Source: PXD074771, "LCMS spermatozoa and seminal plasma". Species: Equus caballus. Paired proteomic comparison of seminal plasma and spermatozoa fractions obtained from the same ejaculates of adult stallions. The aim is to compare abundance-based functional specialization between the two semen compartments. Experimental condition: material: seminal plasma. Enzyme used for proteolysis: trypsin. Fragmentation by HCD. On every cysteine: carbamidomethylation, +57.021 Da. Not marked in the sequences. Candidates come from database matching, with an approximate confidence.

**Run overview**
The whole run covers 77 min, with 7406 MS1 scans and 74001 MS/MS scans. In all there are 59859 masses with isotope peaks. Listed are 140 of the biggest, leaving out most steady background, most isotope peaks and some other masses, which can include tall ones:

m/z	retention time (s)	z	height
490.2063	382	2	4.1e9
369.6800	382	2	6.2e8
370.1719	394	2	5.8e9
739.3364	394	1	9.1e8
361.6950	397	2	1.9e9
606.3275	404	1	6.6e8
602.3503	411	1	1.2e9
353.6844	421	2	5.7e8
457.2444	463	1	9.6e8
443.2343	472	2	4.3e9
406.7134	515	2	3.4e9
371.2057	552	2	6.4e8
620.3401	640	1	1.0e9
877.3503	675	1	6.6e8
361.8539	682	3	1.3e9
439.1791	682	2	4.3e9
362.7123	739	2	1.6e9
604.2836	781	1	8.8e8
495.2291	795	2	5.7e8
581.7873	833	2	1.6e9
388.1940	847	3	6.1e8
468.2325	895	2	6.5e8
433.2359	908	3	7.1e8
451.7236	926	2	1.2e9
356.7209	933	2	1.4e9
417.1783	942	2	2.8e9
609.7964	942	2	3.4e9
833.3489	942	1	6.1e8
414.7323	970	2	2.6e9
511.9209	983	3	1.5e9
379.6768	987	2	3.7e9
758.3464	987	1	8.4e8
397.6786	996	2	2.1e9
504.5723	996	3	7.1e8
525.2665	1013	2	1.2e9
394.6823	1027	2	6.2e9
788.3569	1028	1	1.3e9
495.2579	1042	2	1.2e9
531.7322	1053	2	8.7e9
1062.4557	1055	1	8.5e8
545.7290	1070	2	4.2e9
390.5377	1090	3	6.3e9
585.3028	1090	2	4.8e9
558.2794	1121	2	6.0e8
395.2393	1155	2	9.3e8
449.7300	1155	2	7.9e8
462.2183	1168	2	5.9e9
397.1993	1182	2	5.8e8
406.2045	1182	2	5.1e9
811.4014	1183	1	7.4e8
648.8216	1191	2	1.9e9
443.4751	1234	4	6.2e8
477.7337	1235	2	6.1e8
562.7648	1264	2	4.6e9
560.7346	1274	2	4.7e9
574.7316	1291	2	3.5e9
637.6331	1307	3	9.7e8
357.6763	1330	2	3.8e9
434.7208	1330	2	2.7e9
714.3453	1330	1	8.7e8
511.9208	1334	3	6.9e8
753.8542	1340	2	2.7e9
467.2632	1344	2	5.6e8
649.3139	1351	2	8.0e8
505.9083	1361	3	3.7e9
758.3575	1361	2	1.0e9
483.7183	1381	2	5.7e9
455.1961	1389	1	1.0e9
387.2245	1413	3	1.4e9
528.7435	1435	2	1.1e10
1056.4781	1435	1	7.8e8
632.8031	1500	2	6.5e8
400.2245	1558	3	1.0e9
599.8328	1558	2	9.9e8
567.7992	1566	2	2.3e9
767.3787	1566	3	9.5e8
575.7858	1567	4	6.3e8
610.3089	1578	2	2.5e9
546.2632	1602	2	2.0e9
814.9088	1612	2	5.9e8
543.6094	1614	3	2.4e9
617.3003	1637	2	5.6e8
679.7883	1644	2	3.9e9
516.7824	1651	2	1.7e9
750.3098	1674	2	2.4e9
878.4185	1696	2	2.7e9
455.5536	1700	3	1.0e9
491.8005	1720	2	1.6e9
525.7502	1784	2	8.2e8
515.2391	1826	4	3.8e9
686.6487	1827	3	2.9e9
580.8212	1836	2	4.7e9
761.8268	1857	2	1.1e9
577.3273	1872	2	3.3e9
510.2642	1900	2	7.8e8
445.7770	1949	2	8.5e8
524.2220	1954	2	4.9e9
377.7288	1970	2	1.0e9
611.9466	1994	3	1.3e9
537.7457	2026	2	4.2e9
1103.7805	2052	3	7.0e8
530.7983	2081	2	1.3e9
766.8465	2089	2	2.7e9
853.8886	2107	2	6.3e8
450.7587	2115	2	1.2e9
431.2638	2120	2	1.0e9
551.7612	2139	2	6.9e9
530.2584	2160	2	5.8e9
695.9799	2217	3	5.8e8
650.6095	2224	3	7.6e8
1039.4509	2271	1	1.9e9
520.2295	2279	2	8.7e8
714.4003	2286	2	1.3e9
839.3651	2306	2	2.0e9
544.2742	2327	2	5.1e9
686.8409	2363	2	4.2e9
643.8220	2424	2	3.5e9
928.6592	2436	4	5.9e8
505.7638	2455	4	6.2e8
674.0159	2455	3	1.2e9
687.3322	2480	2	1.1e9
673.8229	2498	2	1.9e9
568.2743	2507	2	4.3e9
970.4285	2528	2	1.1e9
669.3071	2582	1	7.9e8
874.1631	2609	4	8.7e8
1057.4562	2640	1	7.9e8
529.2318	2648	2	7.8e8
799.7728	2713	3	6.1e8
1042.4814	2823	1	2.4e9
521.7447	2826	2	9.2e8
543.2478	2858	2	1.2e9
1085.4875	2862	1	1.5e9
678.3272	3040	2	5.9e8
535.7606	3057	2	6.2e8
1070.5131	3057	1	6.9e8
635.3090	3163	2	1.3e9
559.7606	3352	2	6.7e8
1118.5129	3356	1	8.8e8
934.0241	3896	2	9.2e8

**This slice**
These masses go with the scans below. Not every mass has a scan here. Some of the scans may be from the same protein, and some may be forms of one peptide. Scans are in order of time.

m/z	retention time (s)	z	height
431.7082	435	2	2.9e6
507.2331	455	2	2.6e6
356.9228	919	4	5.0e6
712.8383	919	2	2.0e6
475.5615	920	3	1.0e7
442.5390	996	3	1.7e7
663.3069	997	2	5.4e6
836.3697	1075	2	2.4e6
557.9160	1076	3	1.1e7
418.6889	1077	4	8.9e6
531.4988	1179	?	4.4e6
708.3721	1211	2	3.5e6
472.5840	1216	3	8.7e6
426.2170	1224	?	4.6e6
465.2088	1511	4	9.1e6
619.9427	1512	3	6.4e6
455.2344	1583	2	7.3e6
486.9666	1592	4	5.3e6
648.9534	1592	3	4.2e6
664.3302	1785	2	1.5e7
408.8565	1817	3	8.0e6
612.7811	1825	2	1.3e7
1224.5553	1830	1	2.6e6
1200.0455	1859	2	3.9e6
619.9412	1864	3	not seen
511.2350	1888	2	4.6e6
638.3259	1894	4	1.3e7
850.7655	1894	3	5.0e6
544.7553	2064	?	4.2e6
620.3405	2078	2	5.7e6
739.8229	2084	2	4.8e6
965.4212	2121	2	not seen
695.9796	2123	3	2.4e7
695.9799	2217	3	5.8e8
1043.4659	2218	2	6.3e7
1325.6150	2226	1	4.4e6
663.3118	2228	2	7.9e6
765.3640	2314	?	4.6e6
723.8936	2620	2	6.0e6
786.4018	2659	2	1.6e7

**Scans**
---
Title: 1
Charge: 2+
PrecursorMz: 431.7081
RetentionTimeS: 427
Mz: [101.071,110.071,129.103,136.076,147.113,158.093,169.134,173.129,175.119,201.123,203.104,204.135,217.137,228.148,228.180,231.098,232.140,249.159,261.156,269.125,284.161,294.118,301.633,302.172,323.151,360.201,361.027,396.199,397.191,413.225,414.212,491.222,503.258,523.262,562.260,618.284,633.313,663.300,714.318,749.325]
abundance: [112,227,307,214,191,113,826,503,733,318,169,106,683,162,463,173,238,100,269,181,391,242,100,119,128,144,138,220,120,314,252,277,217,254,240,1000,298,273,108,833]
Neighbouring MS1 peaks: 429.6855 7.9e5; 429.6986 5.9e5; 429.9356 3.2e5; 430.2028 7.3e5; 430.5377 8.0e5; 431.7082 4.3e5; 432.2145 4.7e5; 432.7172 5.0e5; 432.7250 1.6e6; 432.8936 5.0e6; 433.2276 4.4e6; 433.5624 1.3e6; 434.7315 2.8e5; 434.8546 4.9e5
Annotation:
147.11: y1 +K
261.16: y2 +N
503.26: y4 +NQ
618.28: y5 +D
749.33: y6 +M
129.10: y1-H2O
217.14: a2
101.07: Imm-Q
Assignment: LMDNQNK
Match probability: 99%
Protein: Cadherin-1 (CDH1, F6Y0D9)

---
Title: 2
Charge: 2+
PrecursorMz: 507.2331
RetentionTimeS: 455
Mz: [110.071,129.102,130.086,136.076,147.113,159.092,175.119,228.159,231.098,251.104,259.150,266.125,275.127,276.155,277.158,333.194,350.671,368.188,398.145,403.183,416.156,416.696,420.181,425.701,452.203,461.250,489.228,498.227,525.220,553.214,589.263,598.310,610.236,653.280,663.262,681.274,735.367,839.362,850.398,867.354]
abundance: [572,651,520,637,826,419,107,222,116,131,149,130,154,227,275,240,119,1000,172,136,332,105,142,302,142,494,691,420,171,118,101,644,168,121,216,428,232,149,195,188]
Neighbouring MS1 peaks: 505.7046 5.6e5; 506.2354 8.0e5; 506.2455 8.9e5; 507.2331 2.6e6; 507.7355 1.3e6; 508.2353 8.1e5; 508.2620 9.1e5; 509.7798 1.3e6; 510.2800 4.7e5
Annotation:
147.11: y1 +K
333.19: y2 +W
461.25: y4 +GA
598.31: y5 +H
735.37: y6 +H
368.19: y6++
850.40: y7 +D
425.70: y7++
416.16: b3 +YDH
553.21: b4 +H
610.24: b5 +G
681.27: b6 +A
867.35: b7 +W
129.10: y1-H2O
130.09: y1-NH3
416.70: y7-H2O++
398.15: b3-H2O
663.26: b6-H2O
251.10: a2
525.22: a4
653.28: a6
839.36: a7
498.23: p-H2O++
266.13: int HGA
275.13: int HH
403.18: int HHGA
452.20: int HGAW
110.07: Imm-H
136.08: Imm-Y
159.09: Imm-W
Assignment: YDHHGAWK
Match probability: 99%
Protein: Seminal plasma protein HSP-1 (P81121)

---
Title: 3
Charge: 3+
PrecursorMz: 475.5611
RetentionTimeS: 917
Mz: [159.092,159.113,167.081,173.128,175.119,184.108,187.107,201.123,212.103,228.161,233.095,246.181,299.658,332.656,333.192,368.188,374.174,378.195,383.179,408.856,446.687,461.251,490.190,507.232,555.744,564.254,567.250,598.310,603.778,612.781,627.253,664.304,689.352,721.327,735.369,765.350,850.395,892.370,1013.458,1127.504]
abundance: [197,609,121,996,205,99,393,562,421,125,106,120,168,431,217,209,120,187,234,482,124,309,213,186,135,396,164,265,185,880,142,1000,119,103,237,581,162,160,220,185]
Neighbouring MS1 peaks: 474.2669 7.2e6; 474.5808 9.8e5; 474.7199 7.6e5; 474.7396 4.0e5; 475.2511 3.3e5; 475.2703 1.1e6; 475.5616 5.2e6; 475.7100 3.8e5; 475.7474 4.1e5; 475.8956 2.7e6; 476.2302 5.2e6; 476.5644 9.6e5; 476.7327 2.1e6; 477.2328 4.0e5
Compared with scan 2, the neutral mass is about 411.21 Da heavier. Recurring here: scan 2's y2, y4, y5, y6, y6++ and y7.
Annotation:
333.19: y2 +WK
461.25: y4 +GA
598.31: y5 +H
299.66: y5++
735.37: y6 +H
368.19: y6++
850.40: y7 +D
1013.46: y8 +Y
507.23: y8++
1127.50: y9 +N
564.25: y9++
612.78: y10++ +P
408.86: y10+++
201.12: b2 +VT
555.74: y9-NH3++
603.78: y10-H2O++
173.13: a2
184.11: int PN-CO
212.10: int PN
490.19: int PNYD
627.25: int PNYDH
159.09: Imm-W
Assignment: VTPNYDHHGAWK
Match probability: 99%
Protein: Seminal plasma protein HSP-1 (P81121)

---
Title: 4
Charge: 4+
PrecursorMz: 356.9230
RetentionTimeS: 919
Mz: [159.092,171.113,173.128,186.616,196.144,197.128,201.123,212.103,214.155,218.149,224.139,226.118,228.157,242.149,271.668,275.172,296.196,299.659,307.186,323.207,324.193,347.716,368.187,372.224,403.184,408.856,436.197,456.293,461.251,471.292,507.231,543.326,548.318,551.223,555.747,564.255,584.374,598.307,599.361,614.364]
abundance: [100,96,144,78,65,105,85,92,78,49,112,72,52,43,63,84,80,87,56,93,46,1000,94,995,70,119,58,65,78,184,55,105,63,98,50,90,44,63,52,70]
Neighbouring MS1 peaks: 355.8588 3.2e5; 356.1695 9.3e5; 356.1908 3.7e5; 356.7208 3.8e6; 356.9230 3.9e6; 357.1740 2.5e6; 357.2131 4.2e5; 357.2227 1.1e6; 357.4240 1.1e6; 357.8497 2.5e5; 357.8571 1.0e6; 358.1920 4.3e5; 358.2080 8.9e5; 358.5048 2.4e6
Same neutral mass as scan 3, in a different charge state and at about the same time. Shared peaks include that scan's b2, y4, y5, y5++, y6++, y8++, y9++ and y10+++.
Annotation:
461.25: y4
598.31: y5 +H
299.66: y5++
368.19: y6++ +H
507.23: y8++ +YD
564.26: y9++ +N
408.86: y10+++ +P
201.12: b2 +VT
555.75: y9-NH3++
173.13: a2
159.09: Imm-W
Assignment: VTPNYDHHGAWK
Match probability: 99%
Protein: Seminal plasma protein HSP-1 (P81121)

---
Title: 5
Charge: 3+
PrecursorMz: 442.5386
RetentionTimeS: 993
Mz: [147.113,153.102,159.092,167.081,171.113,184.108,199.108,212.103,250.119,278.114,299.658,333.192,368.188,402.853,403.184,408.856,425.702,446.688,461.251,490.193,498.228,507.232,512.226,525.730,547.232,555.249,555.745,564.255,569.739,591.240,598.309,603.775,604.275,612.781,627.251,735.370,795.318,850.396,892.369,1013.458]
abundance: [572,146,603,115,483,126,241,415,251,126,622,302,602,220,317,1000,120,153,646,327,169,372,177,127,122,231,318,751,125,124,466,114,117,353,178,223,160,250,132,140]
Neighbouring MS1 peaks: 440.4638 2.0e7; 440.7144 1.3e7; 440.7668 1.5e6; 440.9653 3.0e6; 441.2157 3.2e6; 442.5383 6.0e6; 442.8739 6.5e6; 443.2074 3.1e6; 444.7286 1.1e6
Compared with scan 3, the neutral mass is about 99.07 Da lighter. The peaks in common include scan 3's y6, y6++, y7, y8, y8++, y9++, y10++ and y10+++.
Annotation:
147.11: y1 +K
333.19: y2 +W
461.25: y4 +GA
598.31: y5 +H
299.66: y5++
735.37: y6 +H
368.19: y6++
850.40: y7 +D
425.70: y7++
1013.46: y8 +Y
507.23: y8++
564.26: y9++ +N
612.78: y10++ +P
408.86: y10+++
199.11: b2 +TP
591.24: b5 +NYD
498.23: y8-H2O++
555.25: y9-H2O++
555.75: y9-NH3++
603.78: y10-H2O++
171.11: a2
184.11: int PN-CO
212.10: int PN
250.12: int NY-CO
278.11: int NY
403.18: int HHGA
490.19: int PNYD
627.25: int PNYDH
159.09: Imm-W
604.28: y10-H2O++ isotope
Assignment: TPNYDHHGAWK
Match probability: 99%
Protein: Seminal plasma protein HSP-1 (P81121)

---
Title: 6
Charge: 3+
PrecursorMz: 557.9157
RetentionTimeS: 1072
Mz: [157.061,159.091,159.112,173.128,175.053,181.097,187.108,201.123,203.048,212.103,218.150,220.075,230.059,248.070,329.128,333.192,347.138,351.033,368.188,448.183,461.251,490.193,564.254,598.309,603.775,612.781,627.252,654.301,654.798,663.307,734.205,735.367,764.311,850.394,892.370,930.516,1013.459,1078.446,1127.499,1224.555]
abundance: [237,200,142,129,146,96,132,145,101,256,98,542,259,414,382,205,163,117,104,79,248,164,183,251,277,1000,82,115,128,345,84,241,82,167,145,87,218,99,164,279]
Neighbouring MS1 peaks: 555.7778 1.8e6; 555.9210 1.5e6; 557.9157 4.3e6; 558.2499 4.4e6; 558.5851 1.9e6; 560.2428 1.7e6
Compared with scan 4, the neutral mass is about 247.06 Da heavier. Shared peaks include scan 4's y4, y5, y6++ and y9++. Shifted by that mass: scan 4's b2 to 448.18 (b4 here).
Annotation:
333.19: y2 +WK
461.25: y4 +GA
598.31: y5 +H
735.37: y6 +H
368.19: y6++
850.39: y7 +D
1013.46: y8 +Y
1127.50: y9 +N
564.25: y9++
1224.56: y10 +P
612.78: y10++
663.31: y11++ +T
248.07: b2 +CS
347.14: b3 +V
448.18: b4 +T
603.78: y10-H2O++
654.30: y11-H2O++
230.06: b2-H2O
329.13: b3-H2O
220.08: a2
159.11: int SV-CO
173.13: int VT-CO
187.11: int SV
201.12: int VT
212.10: int PN
490.19: int PNYD
627.25: int PNYDH
764.31: int PNYDHH
159.09: Imm-W
654.80: y11-H2O++ isotope
Assignment: CSVTPNYDHHGAWK
Match probability: 99%
Protein: Seminal plasma protein HSP-1 (P81121)

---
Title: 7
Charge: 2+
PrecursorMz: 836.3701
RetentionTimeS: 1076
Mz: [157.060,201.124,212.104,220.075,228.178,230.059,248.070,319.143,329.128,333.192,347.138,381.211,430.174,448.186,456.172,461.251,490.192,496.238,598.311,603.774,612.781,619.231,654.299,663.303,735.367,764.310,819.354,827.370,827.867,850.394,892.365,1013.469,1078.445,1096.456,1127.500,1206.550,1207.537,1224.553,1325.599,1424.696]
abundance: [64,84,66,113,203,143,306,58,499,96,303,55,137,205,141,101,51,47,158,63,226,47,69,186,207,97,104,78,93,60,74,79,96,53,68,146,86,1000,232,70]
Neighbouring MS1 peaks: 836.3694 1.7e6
The same neutral mass as scan 6, at another charge and at about the same time. The peaks in common include scan 6's y4, y5, y6, y7, y9, y10, y10++ and y11++.
Annotation:
333.19: y2 +WK
461.25: y4 +GA
598.31: y5 +H
735.37: y6 +H
850.39: y7 +D
1127.50: y9 +NY
1224.55: y10 +P
612.78: y10++
1325.60: y11 +T
663.30: y11++
248.07: b2 +CS
347.14: b3 +V
448.19: b4 +T
1206.55: y10-H2O
1207.54: y10-NH3
603.77: y10-H2O++
654.30: y11-H2O++
230.06: b2-H2O
329.13: b3-H2O
430.17: b4-H2O
220.08: a2
319.14: a3
827.37: p-H2O++
201.12: int VT
212.10: int PN
490.19: int PNYD
764.31: int PNYDHH
827.87: p-H2O++ isotope
Assignment: CSVTPNYDHHGAWK
Match probability: 99%
Protein: Seminal plasma protein HSP-1 (P81121)

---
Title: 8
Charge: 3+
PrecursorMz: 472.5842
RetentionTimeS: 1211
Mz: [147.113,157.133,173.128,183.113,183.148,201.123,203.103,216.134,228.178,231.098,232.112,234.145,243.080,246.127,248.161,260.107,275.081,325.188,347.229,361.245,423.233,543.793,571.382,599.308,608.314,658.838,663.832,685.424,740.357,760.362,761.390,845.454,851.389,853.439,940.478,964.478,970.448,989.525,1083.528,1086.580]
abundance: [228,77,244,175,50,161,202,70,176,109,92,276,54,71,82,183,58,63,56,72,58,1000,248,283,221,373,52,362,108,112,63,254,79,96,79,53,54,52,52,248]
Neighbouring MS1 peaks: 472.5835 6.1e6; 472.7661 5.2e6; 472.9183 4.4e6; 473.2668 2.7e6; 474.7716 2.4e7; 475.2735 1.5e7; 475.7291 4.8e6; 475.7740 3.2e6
Annotation:
147.11: y1 +K
234.15: y2 +S
347.23: y3 +I
989.53: y8
1086.58: y9 +P
543.79: y9++
608.31: y10++ +E
658.84: y11++ +T
201.12: b2 +VT
940.48: b8
216.13: y2-H2O
599.31: y10-H2O++
183.11: b2-H2O
173.13: a2
203.10: int TE-CO
231.10: int TE
740.36: int PLDREE
Assignment: VTEPLDREEISK
Match probability: 99%
Protein: Cadherin-1 (CDH1, F6Y0D9)
Likely interfering peptide: VCNPIITK/2 at m/z 472.77, with y2 248.16, b2 260.11, y3 361.25, y5 571.38, y6 685.42, y7 845.45

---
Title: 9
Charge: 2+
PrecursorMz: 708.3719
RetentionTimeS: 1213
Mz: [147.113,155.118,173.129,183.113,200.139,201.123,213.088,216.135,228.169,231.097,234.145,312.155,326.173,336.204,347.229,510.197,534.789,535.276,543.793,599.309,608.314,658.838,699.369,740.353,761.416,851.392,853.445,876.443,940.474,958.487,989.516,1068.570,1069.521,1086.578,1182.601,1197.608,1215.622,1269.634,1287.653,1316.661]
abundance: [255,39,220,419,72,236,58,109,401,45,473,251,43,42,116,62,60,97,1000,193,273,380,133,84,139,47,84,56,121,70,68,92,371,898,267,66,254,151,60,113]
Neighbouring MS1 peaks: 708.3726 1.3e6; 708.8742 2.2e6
The same neutral mass as scan 8, at another charge and at about the same time. Shared peaks include scan 8's b8, y1, y2, y3, y9, y9++, y10++ and y11++.
Annotation:
147.11: y1 +K
234.15: y2 +S
347.23: y3 +I
761.42: y6 +REE
876.44: y7 +D
1086.58: y9 +PL
543.79: y9++
1215.62: y10 +E
608.31: y10++
1316.66: y11 +T
658.84: y11++
201.12: b2 +VT
940.47: b8
1069.52: b9 +E
1182.60: b10 +I
1269.63: b11 +S
216.14: y2-H2O
1068.57: y9-H2O
534.79: y9-H2O++
535.28: y9-NH3++
1197.61: y10-H2O
599.31: y10-H2O++
183.11: b2-H2O
312.16: b3-H2O
173.13: a2
699.37: p-H2O++
213.09: int TE-H2O
231.10: int TE
326.17: int PLD
740.35: int PLDREE
Assignment: VTEPLDREEISK
Match probability: 99%
Protein: Cadherin-1 (CDH1, F6Y0D9)

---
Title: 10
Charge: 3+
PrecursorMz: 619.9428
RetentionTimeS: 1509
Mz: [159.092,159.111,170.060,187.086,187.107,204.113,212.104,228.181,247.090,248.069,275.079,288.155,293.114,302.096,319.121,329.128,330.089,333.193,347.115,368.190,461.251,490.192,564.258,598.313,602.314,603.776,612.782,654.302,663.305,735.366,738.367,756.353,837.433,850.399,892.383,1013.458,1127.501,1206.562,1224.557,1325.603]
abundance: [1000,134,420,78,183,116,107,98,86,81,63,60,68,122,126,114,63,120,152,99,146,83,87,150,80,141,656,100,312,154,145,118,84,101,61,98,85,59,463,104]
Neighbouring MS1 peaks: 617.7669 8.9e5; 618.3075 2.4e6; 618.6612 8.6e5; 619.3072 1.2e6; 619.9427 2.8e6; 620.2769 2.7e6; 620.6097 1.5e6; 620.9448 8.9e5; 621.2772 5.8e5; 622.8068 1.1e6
Compared with scan 7, this peptide measures about 186.08 Da heavier. Shared peaks include that scan's y5, y6, y7, y9, y10, y10++, y11 and y11++.
Annotation:
333.19: y2 +WK
461.25: y4 +GA
598.31: y5 +H
735.37: y6 +H
368.19: y6++
850.40: y7 +D
1013.46: y8 +Y
1127.50: y9 +N
564.26: y9++
1224.56: y10 +P
612.78: y10++
1325.60: y11 +T
663.31: y11++
756.35: y13++ +SV
347.12: b2 +WC
603.78: y10-H2O++
654.30: y11-H2O++
319.12: a2
159.11: int SV-CO
187.11: int SV
212.10: int PN
248.07: int CS
288.16: int SVT
490.19: int PNYD
159.09: Imm-W
Assignment: WCSVTPNYDHHGAWK
Match probability: 99%
Protein: Seminal plasma protein HSP-1 (P81121)

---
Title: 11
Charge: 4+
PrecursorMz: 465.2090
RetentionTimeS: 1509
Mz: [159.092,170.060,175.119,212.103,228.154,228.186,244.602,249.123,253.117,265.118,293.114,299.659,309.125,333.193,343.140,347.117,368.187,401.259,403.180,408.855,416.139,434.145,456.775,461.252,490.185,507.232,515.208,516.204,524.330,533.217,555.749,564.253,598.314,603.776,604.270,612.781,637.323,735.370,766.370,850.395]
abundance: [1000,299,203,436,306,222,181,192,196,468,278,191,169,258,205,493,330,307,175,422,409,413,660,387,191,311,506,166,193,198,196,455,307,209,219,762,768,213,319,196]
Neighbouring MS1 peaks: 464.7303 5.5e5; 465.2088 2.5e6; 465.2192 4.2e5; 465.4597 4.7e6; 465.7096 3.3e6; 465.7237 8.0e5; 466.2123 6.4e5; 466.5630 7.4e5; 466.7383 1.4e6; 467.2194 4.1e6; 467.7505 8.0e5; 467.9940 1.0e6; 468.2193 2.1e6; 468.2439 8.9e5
Same neutral mass as scan 10, at another charge and at about the same time. The peaks in common include that scan's y2, y4, y5, y6, y6++, y7, y9++ and y10++.
Annotation:
333.19: y2 +WK
461.25: y4 +GA
598.31: y5 +H
299.66: y5++
735.37: y6 +H
368.19: y6++
850.40: y7 +D
507.23: y8++ +Y
564.25: y9++ +N
612.78: y10++ +P
408.86: y10+++
347.12: b2 +WC
434.15: b3 +S
533.22: b4 +V
555.75: y9-NH3++
603.78: y10-H2O++
604.27: y10-NH3++
416.14: b3-H2O
515.21: b4-H2O
212.10: int PN
403.18: int HHGA
159.09: Imm-W
Assignment: WCSVTPNYDHHGAWK
Match probability: 99%
Protein: Seminal plasma protein HSP-1 (P81121)

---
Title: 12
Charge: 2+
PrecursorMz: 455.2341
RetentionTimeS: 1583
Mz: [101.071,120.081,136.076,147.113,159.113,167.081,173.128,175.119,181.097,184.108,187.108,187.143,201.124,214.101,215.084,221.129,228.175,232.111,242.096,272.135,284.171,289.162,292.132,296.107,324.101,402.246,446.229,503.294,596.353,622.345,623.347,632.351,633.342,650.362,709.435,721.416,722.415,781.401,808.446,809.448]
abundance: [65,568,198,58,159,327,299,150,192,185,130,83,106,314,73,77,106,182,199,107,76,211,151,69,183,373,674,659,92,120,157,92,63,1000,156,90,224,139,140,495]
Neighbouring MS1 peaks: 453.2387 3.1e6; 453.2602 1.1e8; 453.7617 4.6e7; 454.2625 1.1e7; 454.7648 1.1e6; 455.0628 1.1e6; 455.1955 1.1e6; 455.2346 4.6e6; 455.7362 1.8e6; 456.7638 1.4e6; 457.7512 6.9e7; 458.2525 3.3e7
Annotation:
175.12: y1 +R
289.16: y2 +N
402.25: y3 +I
503.29: y4 +T
650.36: y5 +F
781.40: y6 +M
272.14: y2-NH3
632.35: y5-H2O
633.34: y5-NH3
242.10: b2-H2O
101.07: a1
232.11: a2
446.23: p-H2O++
120.08: Imm-F
Assignment: QMFTINR
Match probability: 99%
Protein: Cadherin-1 (CDH1, F6Y0D9)

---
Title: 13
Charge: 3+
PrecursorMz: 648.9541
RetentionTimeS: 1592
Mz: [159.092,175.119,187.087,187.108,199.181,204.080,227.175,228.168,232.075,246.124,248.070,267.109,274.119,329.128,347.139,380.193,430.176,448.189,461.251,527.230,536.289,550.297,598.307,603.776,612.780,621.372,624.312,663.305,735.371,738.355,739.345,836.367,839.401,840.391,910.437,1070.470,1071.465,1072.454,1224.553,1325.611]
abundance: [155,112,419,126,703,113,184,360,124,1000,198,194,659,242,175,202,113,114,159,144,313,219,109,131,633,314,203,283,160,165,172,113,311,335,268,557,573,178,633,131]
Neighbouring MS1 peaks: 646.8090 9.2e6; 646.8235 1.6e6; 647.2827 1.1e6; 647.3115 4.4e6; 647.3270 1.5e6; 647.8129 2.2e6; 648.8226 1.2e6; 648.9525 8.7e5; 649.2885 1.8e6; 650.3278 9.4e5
Relative to scan 11, the neutral mass is about 87.03 Da heavier. Recurring here: scan 11's y4, y5, y6 and y10++.
Annotation:
461.25: y4
598.31: y5 +H
735.37: y6 +H
1224.55: y10
612.78: y10++
1325.61: y11 +T
663.31: y11++
836.37: y14++ +CSV
274.12: b2 +SW
603.78: y10-H2O++
246.12: a2
329.13: int CSV-H2O
347.14: int CSV
448.19: int CSVT
159.09: Imm-W
Assignment: SWCSVTPNYDHHGAWK
Match probability: 90%
Protein: Seminal plasma protein HSP-1 (P81121)

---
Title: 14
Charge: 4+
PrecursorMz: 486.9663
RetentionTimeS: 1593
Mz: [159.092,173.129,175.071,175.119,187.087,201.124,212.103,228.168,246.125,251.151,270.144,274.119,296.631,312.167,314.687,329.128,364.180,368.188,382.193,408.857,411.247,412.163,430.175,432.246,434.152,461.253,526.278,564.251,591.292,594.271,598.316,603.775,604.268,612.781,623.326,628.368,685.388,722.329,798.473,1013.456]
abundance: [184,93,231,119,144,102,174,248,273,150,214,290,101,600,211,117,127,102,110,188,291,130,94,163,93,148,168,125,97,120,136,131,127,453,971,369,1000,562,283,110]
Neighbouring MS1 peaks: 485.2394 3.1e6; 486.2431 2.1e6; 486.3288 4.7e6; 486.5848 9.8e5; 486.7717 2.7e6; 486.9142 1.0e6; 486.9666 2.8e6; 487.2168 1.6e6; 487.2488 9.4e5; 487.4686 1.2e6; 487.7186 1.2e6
Same neutral mass as scan 13, at another charge and at about the same time. The peaks in common include scan 13's b2, y4, y5 and y10++.
Annotation:
461.25: y4
598.32: y5 +H
368.19: y6++ +H
1013.46: y8 +YD
564.25: y9++ +N
612.78: y10++ +P
408.86: y10+++
274.12: b2 +SW
434.15: b3 +C
603.78: y10-H2O++
604.27: y10-NH3++
246.13: a2
159.09: Imm-W
Assignment: SWCSVTPNYDHHGAWK
Match probability: 99%
Protein: Seminal plasma protein HSP-1 (P81121)

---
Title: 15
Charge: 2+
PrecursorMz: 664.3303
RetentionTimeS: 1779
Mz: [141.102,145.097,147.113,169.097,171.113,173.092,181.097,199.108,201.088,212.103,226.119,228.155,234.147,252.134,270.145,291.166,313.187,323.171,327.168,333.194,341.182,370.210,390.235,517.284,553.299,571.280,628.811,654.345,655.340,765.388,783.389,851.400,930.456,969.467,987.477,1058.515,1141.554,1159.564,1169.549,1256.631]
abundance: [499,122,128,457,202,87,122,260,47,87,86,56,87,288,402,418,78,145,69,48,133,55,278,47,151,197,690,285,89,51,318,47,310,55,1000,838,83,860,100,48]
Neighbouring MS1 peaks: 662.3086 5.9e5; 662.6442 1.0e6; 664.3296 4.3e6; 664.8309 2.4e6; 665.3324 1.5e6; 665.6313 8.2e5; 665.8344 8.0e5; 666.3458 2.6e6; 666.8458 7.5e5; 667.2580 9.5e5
Annotation:
147.11: y1 +K
234.15: y2 +S
291.17: y3 +G
390.24: y4 +V
553.30: y5 +Y
654.35: y6 +T
783.39: y7 +E
930.46: y8 +F
987.48: y9 +G
1058.52: y10 +A
1159.56: y11 +T
628.81: y12++ +P
169.10: b2 +AP
270.15: b3 +T
341.18: b4 +A
969.47: y9-H2O
1141.55: y11-H2O
571.28: y11-H2O++
252.13: b3-H2O
323.17: b4-H2O
141.10: a2
313.19: a4
145.10: int TA-CO
171.11: int PT-CO
173.09: int TA
181.10: int PT-H2O
199.11: int PT
327.17: int PTAG
Assignment: APTAGFETYVGSK
Match probability: 75%

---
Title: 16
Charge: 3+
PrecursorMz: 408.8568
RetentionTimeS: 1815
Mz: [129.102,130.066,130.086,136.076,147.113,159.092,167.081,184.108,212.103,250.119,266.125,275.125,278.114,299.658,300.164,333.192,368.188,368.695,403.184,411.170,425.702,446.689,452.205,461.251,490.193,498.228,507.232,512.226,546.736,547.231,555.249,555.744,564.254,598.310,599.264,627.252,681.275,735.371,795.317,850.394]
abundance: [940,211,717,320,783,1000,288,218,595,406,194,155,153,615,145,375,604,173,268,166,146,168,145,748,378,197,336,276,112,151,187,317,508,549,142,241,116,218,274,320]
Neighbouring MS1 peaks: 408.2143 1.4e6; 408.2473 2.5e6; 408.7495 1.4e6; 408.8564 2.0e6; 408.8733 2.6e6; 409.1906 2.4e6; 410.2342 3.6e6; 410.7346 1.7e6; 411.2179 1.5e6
Against scan 5, the neutral mass is about 101.05 Da lighter. The peaks in common include scan 5's y5, y5++, y6, y6++, y7, y7++, y8++ and y9++. Shifted by that mass: that scan's b5 to 490.19 (b4 here).
Annotation:
147.11: y1 +K
333.19: y2 +W
461.25: y4 +GA
598.31: y5 +H
299.66: y5++
735.37: y6 +H
368.19: y6++
850.39: y7 +D
425.70: y7++
507.23: y8++ +Y
564.25: y9++ +N
212.10: b2 +PN
490.19: b4 +YD
627.25: b5 +H
411.17: b7++ +HG
446.69: b8++ +A
129.10: y1-H2O
130.09: y1-NH3
498.23: y8-H2O++
555.25: y9-H2O++
555.74: y9-NH3++
184.11: a2
403.18: p-NH3+++
250.12: int NY-CO
266.13: int HGA
275.13: int HH
278.11: int NY
452.21: int HGAW
136.08: Imm-Y
159.09: Imm-W
Assignment: PNYDHHGAWK
Match probability: 99%
Protein: Seminal plasma protein HSP-1 (P81121)

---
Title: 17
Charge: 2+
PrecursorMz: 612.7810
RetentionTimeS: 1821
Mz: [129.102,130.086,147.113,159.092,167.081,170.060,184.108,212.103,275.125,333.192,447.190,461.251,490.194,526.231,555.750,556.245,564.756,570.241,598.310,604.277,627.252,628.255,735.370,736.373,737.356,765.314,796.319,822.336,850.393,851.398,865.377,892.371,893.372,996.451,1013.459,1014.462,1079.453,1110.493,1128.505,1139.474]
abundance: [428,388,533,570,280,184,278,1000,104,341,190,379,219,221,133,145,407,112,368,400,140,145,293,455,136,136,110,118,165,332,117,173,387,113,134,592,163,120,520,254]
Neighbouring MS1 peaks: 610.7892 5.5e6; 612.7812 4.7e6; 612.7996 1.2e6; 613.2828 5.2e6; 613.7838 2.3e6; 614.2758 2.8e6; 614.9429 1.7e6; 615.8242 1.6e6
Same neutral mass as scan 16, in a different charge state and at about the same time. Recurring here: that scan's b4, b5, y1, y2, y4, y5, y6 and y7.
Annotation:
147.11: y1 +K
333.19: y2 +W
461.25: y4 +GA
598.31: y5 +H
735.37: y6 +H
850.39: y7 +D
1013.46: y8 +Y
212.10: b2 +PN
490.19: b4 +YD
627.25: b5 +H
892.37: b8 +HGA
129.10: y1-H2O
130.09: y1-NH3
184.11: a2
275.13: int HH
159.09: Imm-W
Assignment: PNYDHHGAWK
Match probability: 99%
Protein: Seminal plasma protein HSP-1 (P81121)

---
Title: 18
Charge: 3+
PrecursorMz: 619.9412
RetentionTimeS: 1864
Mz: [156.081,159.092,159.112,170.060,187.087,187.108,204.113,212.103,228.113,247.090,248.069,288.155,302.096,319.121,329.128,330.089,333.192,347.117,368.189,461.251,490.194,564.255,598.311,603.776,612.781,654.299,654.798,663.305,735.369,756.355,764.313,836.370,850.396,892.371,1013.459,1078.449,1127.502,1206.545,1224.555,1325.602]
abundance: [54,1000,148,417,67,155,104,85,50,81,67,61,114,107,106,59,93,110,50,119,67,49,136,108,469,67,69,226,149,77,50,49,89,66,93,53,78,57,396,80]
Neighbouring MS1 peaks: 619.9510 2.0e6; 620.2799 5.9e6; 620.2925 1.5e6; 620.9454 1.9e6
Same precursor as scan 10, but 6 min later. Recurring here: scan 10's y8, y9, y9++, y10, y10++, y11, y11++ and y13++.
Annotation:
333.19: y2 +WK
461.25: y4 +GA
598.31: y5 +H
735.37: y6 +H
368.19: y6++
850.40: y7 +D
1013.46: y8 +Y
1127.50: y9 +N
564.26: y9++
1224.56: y10 +P
612.78: y10++
1325.60: y11 +T
663.31: y11++
756.36: y13++ +SV
836.37: y14++ +C
347.12: b2 +WC
1206.55: y10-H2O
603.78: y10-H2O++
654.30: y11-H2O++
654.80: y11-NH3++
319.12: a2
159.11: int SV-CO
187.11: int SV
212.10: int PN
248.07: int CS
288.16: int SVT
490.19: int PNYD
764.31: int PNYDHH
159.09: Imm-W
Assignment: WCSVTPNYDHHGAWK
Match probability: 99%
Protein: Seminal plasma protein HSP-1 (P81121)

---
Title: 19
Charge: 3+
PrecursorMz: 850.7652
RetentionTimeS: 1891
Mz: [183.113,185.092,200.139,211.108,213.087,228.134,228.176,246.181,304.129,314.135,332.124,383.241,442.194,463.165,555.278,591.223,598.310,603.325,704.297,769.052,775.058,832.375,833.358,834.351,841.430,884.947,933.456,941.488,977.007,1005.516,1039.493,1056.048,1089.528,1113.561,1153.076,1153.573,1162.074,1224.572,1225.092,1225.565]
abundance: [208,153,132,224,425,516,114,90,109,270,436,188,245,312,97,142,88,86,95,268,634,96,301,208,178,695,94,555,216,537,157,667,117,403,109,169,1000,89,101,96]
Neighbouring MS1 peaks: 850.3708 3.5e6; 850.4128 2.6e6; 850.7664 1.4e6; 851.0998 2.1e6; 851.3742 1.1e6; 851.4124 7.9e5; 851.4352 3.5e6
Annotation:
246.18: y2 +VK
383.24: y3 +H
841.43: y14++
884.95: y15++ +S
941.49: y16++ +I
977.01: y17++ +A
1005.52: y18++ +G
1056.05: y19++ +T
1113.56: y20++ +D
1162.07: y21++ +P
775.06: y21+++
228.13: b2 +IN
1153.08: b21++
1153.57: y21-NH3++
211.11: b2-NH3
200.14: a2
185.09: int PD-CO
213.09: int PD
314.14: int PDT
442.19: int PDTGA
555.28: int PDTGAI
Assignment: INPDTGAISTQAELDRENLEHVK
Match probability: 90%
Protein: Cadherin-1 (CDH1, F6Y0D9)

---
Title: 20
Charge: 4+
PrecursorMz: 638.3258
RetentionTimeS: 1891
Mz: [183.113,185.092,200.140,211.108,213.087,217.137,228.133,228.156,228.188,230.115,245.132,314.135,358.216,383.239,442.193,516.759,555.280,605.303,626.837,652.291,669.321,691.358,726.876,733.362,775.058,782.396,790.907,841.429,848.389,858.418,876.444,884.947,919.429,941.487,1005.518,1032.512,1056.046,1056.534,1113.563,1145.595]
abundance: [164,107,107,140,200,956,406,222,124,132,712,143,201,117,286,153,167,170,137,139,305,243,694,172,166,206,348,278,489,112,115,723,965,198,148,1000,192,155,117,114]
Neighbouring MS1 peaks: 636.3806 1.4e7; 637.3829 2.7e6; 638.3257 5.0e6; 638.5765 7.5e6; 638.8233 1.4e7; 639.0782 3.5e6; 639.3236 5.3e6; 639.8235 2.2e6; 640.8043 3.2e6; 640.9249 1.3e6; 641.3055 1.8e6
The same neutral mass as scan 19, at another charge and at about the same time. Recurring here: scan 19's y3, y14++, y15++, y16++, y18++, y19++, y20++ and y21+++.
Annotation:
383.24: y3 +HVK
626.84: y10++
691.36: y11++ +E
726.88: y12++ +A
790.91: y13++ +Q
841.43: y14++ +T
884.95: y15++ +S
941.49: y16++ +I
1005.52: y18++ +GA
1056.05: y19++ +T
1113.56: y20++ +D
775.06: y21+++ +P
228.13: b2 +IN
669.32: b7
211.11: b2-NH3
652.29: b7-NH3
200.14: a2
185.09: int PD-CO
213.09: int PD
230.12: int TQ
314.14: int PDT
442.19: int PDTGA
555.28: int PDTGAI
Assignment: INPDTGAISTQAELDRENLEHVK
Match probability: 99%
Protein: Cadherin-1 (CDH1, F6Y0D9)
Likely interfering peptide: MLLADQGQSWK/2 at m/z 638.82, with b2 245.13, b3 358.22, y5 605.30, y6 733.36, y7 848.39, y8 919.43, y9 1032.51, y10 1145.60

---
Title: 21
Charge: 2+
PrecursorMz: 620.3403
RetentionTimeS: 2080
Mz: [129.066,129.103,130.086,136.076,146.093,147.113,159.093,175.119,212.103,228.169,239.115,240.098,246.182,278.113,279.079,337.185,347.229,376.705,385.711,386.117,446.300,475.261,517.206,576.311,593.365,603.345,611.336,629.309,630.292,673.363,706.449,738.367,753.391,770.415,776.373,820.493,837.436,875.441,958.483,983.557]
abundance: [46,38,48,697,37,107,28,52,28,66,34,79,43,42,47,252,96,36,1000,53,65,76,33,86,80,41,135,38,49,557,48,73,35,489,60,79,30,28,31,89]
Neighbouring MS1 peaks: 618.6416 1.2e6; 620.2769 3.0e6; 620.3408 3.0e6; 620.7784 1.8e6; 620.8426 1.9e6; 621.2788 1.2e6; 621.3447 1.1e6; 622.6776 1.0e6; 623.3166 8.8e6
Annotation:
147.11: y1 +K
246.18: y2 +V
347.23: y3 +T
446.30: y4 +V
593.37: y5 +F
706.45: y6 +L
820.49: y7 +N
983.56: y8 +Y
129.10: y1-H2O
130.09: y1-NH3
228.17: y2-H2O
239.12: b2-H2O
240.10: b2-NH3
517.21: b4-NH3
629.31: b5-H2O
630.29: b5-NH3
776.37: b6-H2O
875.44: b7-H2O
611.34: p-H2O++
136.08: Imm-Y
Assignment: QQYNLFVTVK
Match probability: 99%
Protein: Cadherin-1 (CDH1, F6Y0D9)

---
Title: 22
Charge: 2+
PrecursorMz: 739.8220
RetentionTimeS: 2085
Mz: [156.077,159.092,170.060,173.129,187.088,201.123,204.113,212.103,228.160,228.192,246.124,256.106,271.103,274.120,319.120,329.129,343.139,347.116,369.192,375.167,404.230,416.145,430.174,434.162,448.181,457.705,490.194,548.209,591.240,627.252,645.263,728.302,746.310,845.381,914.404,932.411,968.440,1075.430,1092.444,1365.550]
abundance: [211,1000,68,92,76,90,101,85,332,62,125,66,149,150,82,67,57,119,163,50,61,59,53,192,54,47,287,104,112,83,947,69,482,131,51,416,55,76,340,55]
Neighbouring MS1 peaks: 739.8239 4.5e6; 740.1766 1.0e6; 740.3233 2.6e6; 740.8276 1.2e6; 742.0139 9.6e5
Annotation:
156.08: y1 +H
271.10: y2 +D
434.16: y3 +Y
548.21: y4 +N
645.26: y5 +P
746.31: y6 +T
845.38: y7 +V
932.41: y8 +S
1092.44: y9 +C
1365.55: y11 +SW
201.12: b2 +IS
627.25: y5-H2O
728.30: y6-H2O
914.40: y8-H2O
457.71: y8-H2O++
369.19: b3-H2O
173.13: a2
212.10: int PN
246.12: int SW-CO
256.11: int SW-H2O
274.12: int SW
319.12: int WC-CO
347.12: int WC
375.17: int PNY
490.19: int PNYD
159.09: Imm-W
Assignment: ISWCSVTPNYDH
Match probability: 99%
Protein: Seminal plasma protein HSP-1 (P81121)

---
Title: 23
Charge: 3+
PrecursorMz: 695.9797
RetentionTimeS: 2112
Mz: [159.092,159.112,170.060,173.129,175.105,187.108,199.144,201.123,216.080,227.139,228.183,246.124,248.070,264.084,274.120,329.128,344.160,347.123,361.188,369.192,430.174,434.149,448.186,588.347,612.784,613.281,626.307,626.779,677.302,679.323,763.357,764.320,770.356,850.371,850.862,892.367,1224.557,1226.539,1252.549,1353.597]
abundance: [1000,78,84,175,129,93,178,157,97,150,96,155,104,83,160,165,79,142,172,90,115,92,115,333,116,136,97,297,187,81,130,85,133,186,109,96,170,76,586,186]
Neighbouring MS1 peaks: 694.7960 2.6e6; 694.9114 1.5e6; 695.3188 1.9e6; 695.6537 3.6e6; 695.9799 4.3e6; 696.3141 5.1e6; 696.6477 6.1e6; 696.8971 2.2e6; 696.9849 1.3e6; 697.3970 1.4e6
Annotation: no assignments
Assignment: no peptide assigned

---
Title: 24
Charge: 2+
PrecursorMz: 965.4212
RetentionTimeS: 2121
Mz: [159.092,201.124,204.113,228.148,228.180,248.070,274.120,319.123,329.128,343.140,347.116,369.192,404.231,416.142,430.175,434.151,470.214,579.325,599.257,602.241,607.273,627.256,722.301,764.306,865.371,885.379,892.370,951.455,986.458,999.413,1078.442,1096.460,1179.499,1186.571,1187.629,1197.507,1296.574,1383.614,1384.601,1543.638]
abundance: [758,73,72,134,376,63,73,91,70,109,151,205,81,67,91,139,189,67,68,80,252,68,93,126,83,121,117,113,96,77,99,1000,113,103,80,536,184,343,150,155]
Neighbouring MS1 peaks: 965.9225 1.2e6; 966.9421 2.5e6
Compared with scan 22, this peptide measures about 451.20 Da heavier. Shared peaks include that scan's b2. Shifted by that mass: scan 22's y1 to 607.27 (y5 here), y2 to 722.30 (y6 here), y4 to 999.41 (y8 here), y5 to 1096.46 (y9 here), y6 to 1197.51 (y10 here).
Annotation:
470.21: y4
607.27: y5 +H
722.30: y6 +D
999.41: y8 +NY
1096.46: y9 +P
1197.51: y10 +T
599.26: y10++
1296.57: y11 +V
1383.61: y12 +S
1543.64: y13 +C
201.12: b2 +IS
1078.44: y9-H2O
1179.50: y10-H2O
369.19: b3-H2O
248.07: int CS
274.12: int SW
319.12: int WC-CO
347.12: int WC
416.14: int SWC-H2O
434.15: int SWC
627.26: int PNYDH
159.09: Imm-W
Assignment: ISWCSVTPNYDHHGAW
Match probability: 99%
Protein: Seminal plasma protein HSP-1 (P81121)

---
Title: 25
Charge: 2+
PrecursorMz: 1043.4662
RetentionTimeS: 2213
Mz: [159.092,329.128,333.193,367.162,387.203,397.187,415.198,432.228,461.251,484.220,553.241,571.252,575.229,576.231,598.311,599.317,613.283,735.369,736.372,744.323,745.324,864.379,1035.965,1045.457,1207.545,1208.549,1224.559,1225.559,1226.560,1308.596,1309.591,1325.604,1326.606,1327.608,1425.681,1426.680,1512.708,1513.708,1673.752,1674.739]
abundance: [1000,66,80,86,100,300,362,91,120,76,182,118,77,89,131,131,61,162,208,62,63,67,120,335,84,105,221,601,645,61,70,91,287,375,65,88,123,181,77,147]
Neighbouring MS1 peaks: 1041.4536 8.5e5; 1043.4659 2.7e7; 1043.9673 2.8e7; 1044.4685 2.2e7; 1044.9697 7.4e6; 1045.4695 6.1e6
Compared with scan 13, the neutral mass is about 141.08 Da heavier. Recurring here: scan 13's y4, y5, y6, y10 and y11. Shifted by that mass: scan 13's b2 to 415.20 (b3 here).
Annotation:
333.19: y2 +WK
461.25: y4 +GA
598.31: y5 +H
735.37: y6 +H
1224.56: y10
1325.60: y11 +T
415.20: b3 +(fo)-ISW
575.23: b4 +C
397.19: b3-H2O
387.20: a3
159.09: Imm-W
Assignment: (fo)-ISWCSVTPNYDHHGAWK
Match probability: 85%
Protein: Seminal plasma protein HSP-1 (P81121)

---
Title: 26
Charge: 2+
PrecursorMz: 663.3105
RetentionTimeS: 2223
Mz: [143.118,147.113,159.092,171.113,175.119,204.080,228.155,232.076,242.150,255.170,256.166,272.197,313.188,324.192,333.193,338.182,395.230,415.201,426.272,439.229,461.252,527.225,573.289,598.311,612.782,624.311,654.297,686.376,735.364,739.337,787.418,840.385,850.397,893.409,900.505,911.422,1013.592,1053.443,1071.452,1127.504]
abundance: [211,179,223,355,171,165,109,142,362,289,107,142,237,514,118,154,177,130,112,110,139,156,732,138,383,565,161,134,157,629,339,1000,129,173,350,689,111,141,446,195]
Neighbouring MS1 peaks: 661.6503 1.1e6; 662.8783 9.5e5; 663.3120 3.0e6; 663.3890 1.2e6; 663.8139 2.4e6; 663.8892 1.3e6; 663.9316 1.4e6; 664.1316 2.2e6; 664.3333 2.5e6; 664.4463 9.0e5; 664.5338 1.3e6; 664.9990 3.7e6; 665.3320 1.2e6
The same neutral mass as scan 5, in a different charge state, but 21 min later. Recurring here: that scan's y1, y2, y4, y5, y6, y7 and y10++.
Annotation:
147.11: y1 +K
333.19: y2 +W
461.25: y4 +GA
598.31: y5 +H
735.36: y6 +H
850.40: y7 +D
1127.50: y9 +NY
612.78: y10++ +P
171.11: a2
654.30: p-H2O++
159.09: Imm-W
Assignment: TPNYDHHGAWK
Match probability: 90%
Protein: Seminal plasma protein HSP-1 (P81121)

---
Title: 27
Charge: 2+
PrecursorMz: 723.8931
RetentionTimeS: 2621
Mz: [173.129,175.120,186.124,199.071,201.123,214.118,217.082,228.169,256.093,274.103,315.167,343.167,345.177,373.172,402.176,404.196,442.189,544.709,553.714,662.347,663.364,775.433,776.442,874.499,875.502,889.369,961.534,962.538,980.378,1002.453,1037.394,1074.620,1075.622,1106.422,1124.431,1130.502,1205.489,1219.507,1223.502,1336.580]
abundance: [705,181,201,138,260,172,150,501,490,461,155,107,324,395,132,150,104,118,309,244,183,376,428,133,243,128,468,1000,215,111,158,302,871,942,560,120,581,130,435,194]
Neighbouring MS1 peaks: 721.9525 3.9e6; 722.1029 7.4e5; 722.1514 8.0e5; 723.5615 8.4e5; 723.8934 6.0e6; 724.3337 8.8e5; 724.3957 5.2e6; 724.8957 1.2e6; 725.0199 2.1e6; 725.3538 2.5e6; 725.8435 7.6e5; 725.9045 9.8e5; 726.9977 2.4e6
Annotation:
175.12: y1 +R
662.35: y6
775.43: y7 +L
874.50: y8 +V
961.53: y9 +S
1074.62: y10 +I
217.08: b2 +DT
274.10: b3 +G
373.17: b4 +V
199.07: b2-H2O
256.09: b3-H2O
345.18: a4
Assignment: DTGVISVLTTGLDR
Match probability: 99%
Protein: Cadherin-1 (CDH1, F6Y0D9)
Likely interfering peptide: TVNVELGETVQLTCHSPCK/3 at m/z 724.69, with b2 201.12, b3 315.17, y3 404.20, y7 889.37, y8 1002.45

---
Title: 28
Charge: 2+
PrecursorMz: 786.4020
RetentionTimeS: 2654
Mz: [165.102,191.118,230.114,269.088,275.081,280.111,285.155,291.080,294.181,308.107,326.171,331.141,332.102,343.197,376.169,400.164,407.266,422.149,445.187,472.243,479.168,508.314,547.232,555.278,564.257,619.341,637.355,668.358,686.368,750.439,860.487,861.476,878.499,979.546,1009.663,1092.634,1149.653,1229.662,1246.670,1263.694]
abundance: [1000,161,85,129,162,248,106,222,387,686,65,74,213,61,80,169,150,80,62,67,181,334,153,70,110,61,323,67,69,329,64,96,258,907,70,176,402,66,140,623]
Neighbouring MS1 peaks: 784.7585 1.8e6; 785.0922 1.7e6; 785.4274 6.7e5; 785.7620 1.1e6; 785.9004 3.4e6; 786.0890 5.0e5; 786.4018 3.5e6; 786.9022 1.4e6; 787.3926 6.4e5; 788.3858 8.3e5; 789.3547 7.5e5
Annotation: no assignments
Assignment: unidentified
Several fragments fit a peptide of similar m/z: FCNGLTQIETLFK/2 at m/z 785.90, with y2 294.18, b2 308.11, y3 407.27, b3 422.15, b4 479.17, y4 508.31, y5 637.36, y6 750.44, y7 878.50, y8 979.55, y9 1092.63, y10 1149.65, y11 1263.69

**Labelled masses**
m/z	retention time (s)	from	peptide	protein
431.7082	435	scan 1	LMDNQNK	CDH1
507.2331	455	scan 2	YDHHGAWK	Seminal plasma protein HSP-1 (P81121)
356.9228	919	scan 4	VTPNYDHHGAWK	Seminal plasma protein HSP-1 (P81121)
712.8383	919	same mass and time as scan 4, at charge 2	VTPNYDHHGAWK	Seminal plasma protein HSP-1 (P81121)
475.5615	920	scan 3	VTPNYDHHGAWK	Seminal plasma protein HSP-1 (P81121)
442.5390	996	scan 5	TPNYDHHGAWK	Seminal plasma protein HSP-1 (P81121)
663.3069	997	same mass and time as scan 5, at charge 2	TPNYDHHGAWK	Seminal plasma protein HSP-1 (P81121)
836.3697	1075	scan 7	CSVTPNYDHHGAWK	Seminal plasma protein HSP-1 (P81121)
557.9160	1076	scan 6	CSVTPNYDHHGAWK	Seminal plasma protein HSP-1 (P81121)
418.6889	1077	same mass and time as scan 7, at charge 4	CSVTPNYDHHGAWK	Seminal plasma protein HSP-1 (P81121)
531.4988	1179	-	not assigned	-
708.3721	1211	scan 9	VTEPLDREEISK	CDH1
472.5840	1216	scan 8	VTEPLDREEISK	CDH1
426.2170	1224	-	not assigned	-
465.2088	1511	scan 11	WCSVTPNYDHHGAWK	Seminal plasma protein HSP-1 (P81121)
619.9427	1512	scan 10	WCSVTPNYDHHGAWK	Seminal plasma protein HSP-1 (P81121)
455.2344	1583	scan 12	QMFTINR	CDH1
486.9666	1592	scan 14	SWCSVTPNYDHHGAWK	Seminal plasma protein HSP-1 (P81121)
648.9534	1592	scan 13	SWCSVTPNYDHHGAWK	Seminal plasma protein HSP-1 (P81121)
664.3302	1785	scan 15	APTAGFETYVGSK (uncertain)	-
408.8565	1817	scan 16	PNYDHHGAWK	Seminal plasma protein HSP-1 (P81121)
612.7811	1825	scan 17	PNYDHHGAWK	Seminal plasma protein HSP-1 (P81121)
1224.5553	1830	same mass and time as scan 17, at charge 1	PNYDHHGAWK	Seminal plasma protein HSP-1 (P81121)
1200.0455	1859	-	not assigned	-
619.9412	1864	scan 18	WCSVTPNYDHHGAWK	Seminal plasma protein HSP-1 (P81121)
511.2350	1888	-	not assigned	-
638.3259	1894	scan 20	INPDTGAISTQAELDRENLEHVK	CDH1
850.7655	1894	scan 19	INPDTGAISTQAELDRENLEHVK	CDH1
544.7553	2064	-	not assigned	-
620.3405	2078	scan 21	QQYNLFVTVK	CDH1
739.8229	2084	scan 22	ISWCSVTPNYDH	Seminal plasma protein HSP-1 (P81121)
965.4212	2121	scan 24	ISWCSVTPNYDHHGAW	Seminal plasma protein HSP-1 (P81121)
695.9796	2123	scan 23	not assigned	-
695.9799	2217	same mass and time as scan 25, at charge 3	(fo)-ISWCSVTPNYDHHGAWK	Seminal plasma protein HSP-1 (P81121)
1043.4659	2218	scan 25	(fo)-ISWCSVTPNYDHHGAWK	Seminal plasma protein HSP-1 (P81121)
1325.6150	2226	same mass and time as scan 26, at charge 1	TPNYDHHGAWK	Seminal plasma protein HSP-1 (P81121)
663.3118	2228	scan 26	TPNYDHHGAWK	Seminal plasma protein HSP-1 (P81121)
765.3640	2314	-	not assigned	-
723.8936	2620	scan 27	DTGVISVLTTGLDR	CDH1
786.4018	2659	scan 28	not assigned	-

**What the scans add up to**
- Scans 1, 8, 9, 12, 19, 20, 21 and 27: 6 peptides of Cadherin-1 (CDH1, F6Y0D9). These scans cover residues 217-228, 316-336, 449-458, 536-558 and 670-676 of its 911 residues.
- Scans 2, 3, 4, 5, 6, 7, 10, 11, 13, 14, 16, 17, 18, 22, 24, 25 and 26: 10 peptides of Seminal plasma protein HSP-1 (P81121). These scans cover residues 102-118 of its 120 residues.